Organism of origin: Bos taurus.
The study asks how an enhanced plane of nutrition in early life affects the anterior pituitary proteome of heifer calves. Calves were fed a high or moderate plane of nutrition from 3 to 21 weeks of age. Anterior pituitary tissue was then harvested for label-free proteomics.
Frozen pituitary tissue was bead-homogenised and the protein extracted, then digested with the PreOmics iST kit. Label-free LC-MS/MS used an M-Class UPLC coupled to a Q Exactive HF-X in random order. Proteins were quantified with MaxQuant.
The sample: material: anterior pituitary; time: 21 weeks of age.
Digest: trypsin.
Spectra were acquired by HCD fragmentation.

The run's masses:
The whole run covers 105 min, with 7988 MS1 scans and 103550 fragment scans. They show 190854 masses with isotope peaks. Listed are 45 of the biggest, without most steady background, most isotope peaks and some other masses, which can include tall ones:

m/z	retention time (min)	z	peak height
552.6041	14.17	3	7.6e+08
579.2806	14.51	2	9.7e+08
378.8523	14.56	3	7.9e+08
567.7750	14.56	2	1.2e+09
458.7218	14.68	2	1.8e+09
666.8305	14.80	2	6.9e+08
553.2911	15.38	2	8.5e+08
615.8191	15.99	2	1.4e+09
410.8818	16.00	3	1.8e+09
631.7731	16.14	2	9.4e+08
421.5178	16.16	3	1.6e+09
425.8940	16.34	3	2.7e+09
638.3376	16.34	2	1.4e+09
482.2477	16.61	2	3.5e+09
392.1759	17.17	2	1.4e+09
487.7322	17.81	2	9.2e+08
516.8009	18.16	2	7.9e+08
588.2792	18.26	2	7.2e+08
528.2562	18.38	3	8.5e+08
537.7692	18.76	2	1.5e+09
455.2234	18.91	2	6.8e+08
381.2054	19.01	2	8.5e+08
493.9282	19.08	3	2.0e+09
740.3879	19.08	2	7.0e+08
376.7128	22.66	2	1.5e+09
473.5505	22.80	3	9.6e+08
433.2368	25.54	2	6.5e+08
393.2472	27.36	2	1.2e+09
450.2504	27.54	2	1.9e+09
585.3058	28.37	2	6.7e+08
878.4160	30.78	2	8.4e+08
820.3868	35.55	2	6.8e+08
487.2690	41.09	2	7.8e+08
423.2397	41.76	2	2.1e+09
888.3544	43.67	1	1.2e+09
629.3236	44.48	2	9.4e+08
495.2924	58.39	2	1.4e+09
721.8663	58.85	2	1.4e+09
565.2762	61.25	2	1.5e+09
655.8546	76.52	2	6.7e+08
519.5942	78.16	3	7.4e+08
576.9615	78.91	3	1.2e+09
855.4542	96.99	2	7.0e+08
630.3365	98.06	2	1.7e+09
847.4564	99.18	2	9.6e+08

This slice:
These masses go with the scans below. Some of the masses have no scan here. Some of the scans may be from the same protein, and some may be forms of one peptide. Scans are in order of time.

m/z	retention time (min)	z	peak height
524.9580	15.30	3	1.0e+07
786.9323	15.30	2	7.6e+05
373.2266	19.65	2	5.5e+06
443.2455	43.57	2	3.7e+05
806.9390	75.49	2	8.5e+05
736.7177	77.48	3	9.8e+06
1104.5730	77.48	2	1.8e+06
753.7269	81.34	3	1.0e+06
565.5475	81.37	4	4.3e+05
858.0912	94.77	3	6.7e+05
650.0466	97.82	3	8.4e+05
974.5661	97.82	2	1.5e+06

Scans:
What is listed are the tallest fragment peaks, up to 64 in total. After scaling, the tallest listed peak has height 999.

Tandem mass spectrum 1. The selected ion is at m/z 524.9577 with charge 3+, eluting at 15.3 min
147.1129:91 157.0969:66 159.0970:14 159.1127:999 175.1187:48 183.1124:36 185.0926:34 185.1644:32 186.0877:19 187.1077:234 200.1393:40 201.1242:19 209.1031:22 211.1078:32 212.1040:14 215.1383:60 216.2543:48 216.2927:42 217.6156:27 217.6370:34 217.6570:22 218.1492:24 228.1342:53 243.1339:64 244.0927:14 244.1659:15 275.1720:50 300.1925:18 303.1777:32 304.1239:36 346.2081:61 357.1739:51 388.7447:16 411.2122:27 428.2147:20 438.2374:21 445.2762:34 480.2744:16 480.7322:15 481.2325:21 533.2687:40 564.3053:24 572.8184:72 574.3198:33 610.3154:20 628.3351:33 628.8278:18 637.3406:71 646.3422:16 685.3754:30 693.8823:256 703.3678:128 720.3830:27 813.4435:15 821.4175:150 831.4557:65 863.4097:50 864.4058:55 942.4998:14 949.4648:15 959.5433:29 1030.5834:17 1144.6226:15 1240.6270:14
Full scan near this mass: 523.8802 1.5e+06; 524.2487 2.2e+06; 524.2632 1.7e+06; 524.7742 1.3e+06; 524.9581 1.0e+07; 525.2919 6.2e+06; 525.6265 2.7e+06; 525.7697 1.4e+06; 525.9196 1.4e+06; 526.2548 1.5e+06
Ion assignments: 147.1129 y1 | 218.1492 y2 | 275.1720 y3 | 346.2081 y4 | 445.2762 y5 | 574.3198 y6 | 703.3678 y7 | 831.4557 y8 | 959.5433 y9 | 480.2744 y9 2+ | 1030.5834 y10 | 1144.6226 y11 | 572.8184 y11 2+ | 637.3406 y12 2+ | 693.8823 y13 2+ | 187.1077 b2 | 300.1925 b3 | 200.1393 y2-H2O | 201.1242 y2-NH3 | 813.4435 y8-H2O | 564.3053 y11-NH3 2+ | 628.3351 y12-H2O 2+ | 628.8278 y12-NH3 2+ | 685.3754 y13-NH3 2+ | 159.1127 a2 | 186.0877 int NA | 215.1383 int IE-CO | 228.1342 int VAG | 243.1339 int IE | 244.0927 int EN | 357.1739 int IEN | 428.2147 int IENA
Possible sequences:
1. SVIENAKKEEVAGAK, 99%
Source protein: MICOS complex subunit MIC60 (IMMT, F1MXX0)

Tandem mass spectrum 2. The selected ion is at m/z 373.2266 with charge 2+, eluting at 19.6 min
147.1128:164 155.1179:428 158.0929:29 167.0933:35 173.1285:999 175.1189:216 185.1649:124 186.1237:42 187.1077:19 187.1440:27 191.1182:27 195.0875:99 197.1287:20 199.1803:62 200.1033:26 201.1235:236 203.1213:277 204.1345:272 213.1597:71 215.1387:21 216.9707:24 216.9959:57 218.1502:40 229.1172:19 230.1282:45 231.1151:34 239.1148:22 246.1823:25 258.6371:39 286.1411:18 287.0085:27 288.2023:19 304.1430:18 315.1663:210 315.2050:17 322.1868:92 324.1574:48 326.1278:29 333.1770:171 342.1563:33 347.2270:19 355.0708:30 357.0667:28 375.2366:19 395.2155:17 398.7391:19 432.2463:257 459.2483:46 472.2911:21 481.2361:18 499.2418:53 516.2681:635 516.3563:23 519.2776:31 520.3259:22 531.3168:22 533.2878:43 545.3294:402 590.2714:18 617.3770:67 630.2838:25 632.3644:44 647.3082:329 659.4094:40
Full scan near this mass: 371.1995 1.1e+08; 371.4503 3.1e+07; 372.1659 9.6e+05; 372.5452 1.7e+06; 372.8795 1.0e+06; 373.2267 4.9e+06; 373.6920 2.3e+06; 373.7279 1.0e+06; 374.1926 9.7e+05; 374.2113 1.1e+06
Ion assignments: 147.1128 y1 | 204.1345 y2 | 333.1770 y3 | 432.2463 y4 | 545.3294 y5 | 201.1235 b2 | 186.1237 y2-H2O | 187.1077 y2-NH3 | 315.1663 y3-H2O | 173.1285 a2 | 185.1649 int IV-CO | 213.1597 int IV | 229.1172 int VE | 286.1411 int VEG
Possible sequences:
1. SLIVEGK, 80%
2. something else, 20%
Source protein: Protein DEK (DEK, A0AAA9TCH1), if the peptide is right

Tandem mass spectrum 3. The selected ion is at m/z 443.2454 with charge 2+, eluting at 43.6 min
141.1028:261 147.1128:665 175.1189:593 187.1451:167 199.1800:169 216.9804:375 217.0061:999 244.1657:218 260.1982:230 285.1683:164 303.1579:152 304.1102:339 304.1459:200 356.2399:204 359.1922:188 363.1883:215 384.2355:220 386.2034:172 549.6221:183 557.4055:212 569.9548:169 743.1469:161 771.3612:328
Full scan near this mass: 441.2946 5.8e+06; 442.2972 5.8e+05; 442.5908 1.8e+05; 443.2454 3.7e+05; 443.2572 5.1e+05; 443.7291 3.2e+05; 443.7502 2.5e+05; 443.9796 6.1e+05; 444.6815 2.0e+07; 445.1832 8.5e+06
Ion assignments: none made
Possible sequences: not identified

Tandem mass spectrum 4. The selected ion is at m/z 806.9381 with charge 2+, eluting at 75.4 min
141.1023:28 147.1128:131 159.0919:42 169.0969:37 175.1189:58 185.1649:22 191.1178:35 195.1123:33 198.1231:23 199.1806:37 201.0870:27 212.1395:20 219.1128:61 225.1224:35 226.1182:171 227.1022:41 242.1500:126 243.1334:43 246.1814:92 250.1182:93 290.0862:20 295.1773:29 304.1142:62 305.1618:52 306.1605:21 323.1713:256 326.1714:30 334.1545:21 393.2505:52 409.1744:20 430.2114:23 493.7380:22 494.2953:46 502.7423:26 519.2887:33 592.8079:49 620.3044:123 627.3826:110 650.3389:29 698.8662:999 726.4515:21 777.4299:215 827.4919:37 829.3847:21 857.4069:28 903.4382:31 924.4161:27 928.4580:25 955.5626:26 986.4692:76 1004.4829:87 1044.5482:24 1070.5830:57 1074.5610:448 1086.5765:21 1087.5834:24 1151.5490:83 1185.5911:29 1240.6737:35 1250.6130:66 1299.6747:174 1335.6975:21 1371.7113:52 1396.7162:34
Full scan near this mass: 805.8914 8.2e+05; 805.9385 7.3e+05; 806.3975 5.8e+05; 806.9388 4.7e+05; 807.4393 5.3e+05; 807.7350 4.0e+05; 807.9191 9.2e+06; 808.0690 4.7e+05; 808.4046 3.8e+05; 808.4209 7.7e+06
Ion assignments: 175.1189 y1 | 627.3826 y5 | 726.4515 y6 | 827.4919 y7 | 955.5626 y8 | 1070.5830 y9 | 242.1500 b2 | 430.2114 b4 | 225.1224 b2-NH3
Possible sequences:
1. IQMGIDQTVPLLER, 90%
Source protein: BLOC-1-related complex subunit 5 (BORCS5, Q08DP2)

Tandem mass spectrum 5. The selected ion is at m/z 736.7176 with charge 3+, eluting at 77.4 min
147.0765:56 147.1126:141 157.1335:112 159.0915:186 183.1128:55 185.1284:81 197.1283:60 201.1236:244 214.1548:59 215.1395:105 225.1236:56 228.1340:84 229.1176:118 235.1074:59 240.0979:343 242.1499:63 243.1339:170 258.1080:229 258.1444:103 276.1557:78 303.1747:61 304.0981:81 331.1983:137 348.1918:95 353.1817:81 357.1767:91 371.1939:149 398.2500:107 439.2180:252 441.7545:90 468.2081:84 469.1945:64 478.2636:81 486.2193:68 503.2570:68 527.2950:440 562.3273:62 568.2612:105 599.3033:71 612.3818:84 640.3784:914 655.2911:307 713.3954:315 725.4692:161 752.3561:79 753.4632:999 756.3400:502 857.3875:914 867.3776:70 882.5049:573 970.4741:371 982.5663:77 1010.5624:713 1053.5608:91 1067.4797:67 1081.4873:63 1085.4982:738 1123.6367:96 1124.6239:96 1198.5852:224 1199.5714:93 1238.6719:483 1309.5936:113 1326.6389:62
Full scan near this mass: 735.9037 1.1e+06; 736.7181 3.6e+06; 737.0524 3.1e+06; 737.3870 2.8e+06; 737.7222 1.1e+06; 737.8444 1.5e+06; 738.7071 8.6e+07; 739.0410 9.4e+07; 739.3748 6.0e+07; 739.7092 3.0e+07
Ion assignments: 147.1126 y1 | 276.1557 y2 | 439.2180 y3 | 568.2612 y4 | 655.2911 y5 | 756.3400 y6 | 857.3875 y7 | 970.4741 y8 | 1085.4982 y9 | 1198.5852 y10 | 1326.6389 y11 | 398.2500 b3 | 527.2950 b4 | 640.3784 b5 | 753.4632 b6 | 882.5049 b7 | 441.7545 b7 2+ | 1010.5624 b8 | 1123.6367 b9 | 562.3273 b9 2+ | 1238.6719 b10 | 258.1444 y2-H2O | 1067.4797 y9-H2O | 612.3818 a5 | 725.4692 a6 | 982.5663 a8 | 197.1283 int IT-H2O | 201.1236 int LD-CO | 214.1548 int IQ-CO | 215.1395 int IT | 225.1236 int EI-H2O | 229.1176 int LD | 240.0979 int QE-H2O | 242.1499 int IQ | 243.1339 int EI | 258.1080 int QE | 353.1817 int IQE-H2O | 357.1767 int QLD | 371.1939 int IQE | 486.2193 int EQLD
Possible sequences:
1. RIQEIIEQLDITTSEYEK, 99%
Source protein: 60 kDa heat shock protein, mitochondrial (HSPD1, P31081)
Another precursor seems to contribute: AEHSVDIDVDIDWPIAEQR (3+, m/z 736.69): 303.1747 y2 | 503.2570 y4 | 713.3954 y6 | 752.3561 b7 | 867.3776 b8 | 1309.5936 b12

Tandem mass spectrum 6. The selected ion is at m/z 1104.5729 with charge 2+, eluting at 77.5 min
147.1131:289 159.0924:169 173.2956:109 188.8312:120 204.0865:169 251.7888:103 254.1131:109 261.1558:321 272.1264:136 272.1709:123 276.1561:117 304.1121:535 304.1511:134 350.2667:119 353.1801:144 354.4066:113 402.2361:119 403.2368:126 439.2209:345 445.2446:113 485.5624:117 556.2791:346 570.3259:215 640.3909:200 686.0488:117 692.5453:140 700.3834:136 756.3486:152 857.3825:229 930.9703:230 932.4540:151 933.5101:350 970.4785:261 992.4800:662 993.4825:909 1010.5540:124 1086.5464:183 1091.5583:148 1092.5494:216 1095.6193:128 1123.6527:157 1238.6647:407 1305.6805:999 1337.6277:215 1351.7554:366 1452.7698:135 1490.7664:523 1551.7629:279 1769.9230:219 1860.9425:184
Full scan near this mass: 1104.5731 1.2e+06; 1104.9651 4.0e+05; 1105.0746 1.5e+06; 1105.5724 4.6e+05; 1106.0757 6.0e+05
The same neutral mass as scan 5, in a different charge state and at about the same time. Shared peaks include that scan's b9, b10, y1, y2, y3, y6, y7 and y8.
Ion assignments: 147.1131 y1 | 276.1561 y2 | 439.2209 y3 | 756.3486 y6 | 857.3825 y7 | 970.4785 y8 | 1010.5540 b8 | 1123.6527 b9 | 1238.6647 b10 | 1351.7554 b11 | 1769.9230 b15 | 1551.7629 y13-NH3
Possible sequences:
1. RIQEIIEQLDITTSEYEK, 90%
Source protein: 60 kDa heat shock protein, mitochondrial (HSPD1, P31081)

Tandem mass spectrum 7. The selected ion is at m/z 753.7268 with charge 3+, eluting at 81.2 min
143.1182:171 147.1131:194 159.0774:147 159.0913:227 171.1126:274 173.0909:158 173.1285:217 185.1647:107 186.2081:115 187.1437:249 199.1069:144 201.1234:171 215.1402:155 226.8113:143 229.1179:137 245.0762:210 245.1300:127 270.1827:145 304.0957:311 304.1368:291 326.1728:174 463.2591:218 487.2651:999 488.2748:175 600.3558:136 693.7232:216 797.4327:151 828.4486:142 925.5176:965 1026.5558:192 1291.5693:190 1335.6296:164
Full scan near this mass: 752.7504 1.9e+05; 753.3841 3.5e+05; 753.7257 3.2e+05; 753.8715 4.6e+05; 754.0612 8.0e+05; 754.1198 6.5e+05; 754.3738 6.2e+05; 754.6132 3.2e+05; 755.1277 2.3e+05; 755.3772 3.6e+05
Ion assignments: 147.1131 y1 | 487.2651 y4 | 600.3558 y5 | 828.4486 y7 | 925.5176 y8 | 463.2591 y8 2+ | 1026.5558 y9 | 245.0762 b2 | 171.1126 int TP-CO | 173.1285 int SI-CO | 187.1437 int IT-CO | 199.1069 int TP | 201.1234 int SI | 215.1402 int IT | 229.1179 int LD | 326.1728 int PEV | 159.0913 Imm-W
Possible sequences:
1. EDFKRELDSITPEVLPGWK, 90%
Source protein: MICOS complex subunit MIC60 (IMMT, F1MXX0)

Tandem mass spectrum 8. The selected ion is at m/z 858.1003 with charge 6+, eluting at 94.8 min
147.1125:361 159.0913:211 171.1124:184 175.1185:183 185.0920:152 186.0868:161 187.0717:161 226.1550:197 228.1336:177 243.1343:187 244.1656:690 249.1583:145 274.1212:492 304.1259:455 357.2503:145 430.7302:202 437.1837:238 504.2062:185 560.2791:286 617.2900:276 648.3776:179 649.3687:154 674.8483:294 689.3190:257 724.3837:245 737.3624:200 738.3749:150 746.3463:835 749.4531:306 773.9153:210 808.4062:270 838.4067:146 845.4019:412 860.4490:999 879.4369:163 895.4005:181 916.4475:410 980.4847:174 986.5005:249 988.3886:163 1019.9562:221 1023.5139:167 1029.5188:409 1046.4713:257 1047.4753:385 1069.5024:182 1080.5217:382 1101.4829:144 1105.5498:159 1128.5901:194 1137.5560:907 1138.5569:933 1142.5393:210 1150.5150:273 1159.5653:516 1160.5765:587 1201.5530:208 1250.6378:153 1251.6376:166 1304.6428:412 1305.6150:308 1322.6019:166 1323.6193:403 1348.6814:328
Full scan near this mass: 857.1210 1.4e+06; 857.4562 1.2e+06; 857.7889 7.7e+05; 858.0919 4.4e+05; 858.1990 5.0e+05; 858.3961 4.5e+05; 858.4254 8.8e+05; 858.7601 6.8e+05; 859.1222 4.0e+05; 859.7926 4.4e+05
Ion assignments: none made
Possible sequences: none found
Seems to contain ions of: FQGLDLNEELYLGGYPDYGAIPK (3+, m/z 858.09): 147.1125 y1 | 244.1656 y2 | 357.2503 y3 | 860.4490 y8 | 1023.5139 y9 | 1137.5560 y11 | 1159.5653 b10 | 1250.6378 y12

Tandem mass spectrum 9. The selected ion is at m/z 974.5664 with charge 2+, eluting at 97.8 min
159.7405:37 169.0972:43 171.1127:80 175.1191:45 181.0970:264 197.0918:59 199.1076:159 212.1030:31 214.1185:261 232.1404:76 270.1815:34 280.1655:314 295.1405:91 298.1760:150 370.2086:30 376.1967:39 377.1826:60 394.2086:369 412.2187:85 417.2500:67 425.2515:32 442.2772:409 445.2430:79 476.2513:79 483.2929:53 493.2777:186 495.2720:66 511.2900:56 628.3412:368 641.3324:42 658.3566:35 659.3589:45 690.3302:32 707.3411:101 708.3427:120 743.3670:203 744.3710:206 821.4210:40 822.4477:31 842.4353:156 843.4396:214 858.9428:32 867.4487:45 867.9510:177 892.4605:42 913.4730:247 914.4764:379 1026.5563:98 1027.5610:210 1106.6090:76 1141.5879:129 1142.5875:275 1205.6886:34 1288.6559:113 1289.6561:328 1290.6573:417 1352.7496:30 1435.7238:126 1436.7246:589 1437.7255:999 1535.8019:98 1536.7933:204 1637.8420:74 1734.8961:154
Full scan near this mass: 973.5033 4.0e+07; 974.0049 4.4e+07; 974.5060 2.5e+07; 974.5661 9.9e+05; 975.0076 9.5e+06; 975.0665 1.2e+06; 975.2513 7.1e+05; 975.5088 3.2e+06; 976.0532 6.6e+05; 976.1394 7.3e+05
Ion assignments: 1205.6886 y13 | 1352.7496 y14 | 370.2086 b5 | 483.2929 b6
Possible sequences:
1. IAGAGILFVGGGIGGTILYAK, 90%
Source protein: MICOS complex subunit MIC60 (IMMT, F1MXX0)
Another precursor seems to contribute: VNPTVFFDIAVDGEPLGR (2+, m/z 973.50): 175.1191 y1 | 214.1185 b2 | 232.1404 y2 | 412.2187 b4 | 442.2772 y4 | 511.2900 b5 | 628.3412 y6 | 658.3566 b6 | 743.3670 y7 | 842.4353 y8 | 913.4730 y9 | 1026.5563 y10 | 1141.5879 y11 | 1288.6559 y12 | 1435.7238 y13

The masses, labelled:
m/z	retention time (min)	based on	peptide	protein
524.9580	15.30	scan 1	SVIENAKKEEVAGAK	IMMT
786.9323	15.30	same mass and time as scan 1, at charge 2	SVIENAKKEEVAGAK	IMMT
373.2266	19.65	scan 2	SLIVEGK (uncertain)	DEK, if the peptide is right
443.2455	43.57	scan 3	unassigned	-
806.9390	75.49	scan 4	IQMGIDQTVPLLER	BORCS5
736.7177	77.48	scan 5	RIQEIIEQLDITTSEYEK	HSPD1
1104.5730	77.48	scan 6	RIQEIIEQLDITTSEYEK	HSPD1
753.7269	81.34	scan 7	EDFKRELDSITPEVLPGWK	IMMT
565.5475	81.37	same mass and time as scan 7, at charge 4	EDFKRELDSITPEVLPGWK	IMMT
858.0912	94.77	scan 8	unassigned	-
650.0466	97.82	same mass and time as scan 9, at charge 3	IAGAGILFVGGGIGGTILYAK	IMMT
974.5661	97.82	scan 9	IAGAGILFVGGGIGGTILYAK	IMMT

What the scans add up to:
- Scans 1, 7 and 9: 3 peptides of MICOS complex subunit MIC60 (IMMT, F1MXX0). These scans cover residues 46-66, 296-310 and 356-374 of its 749 residues.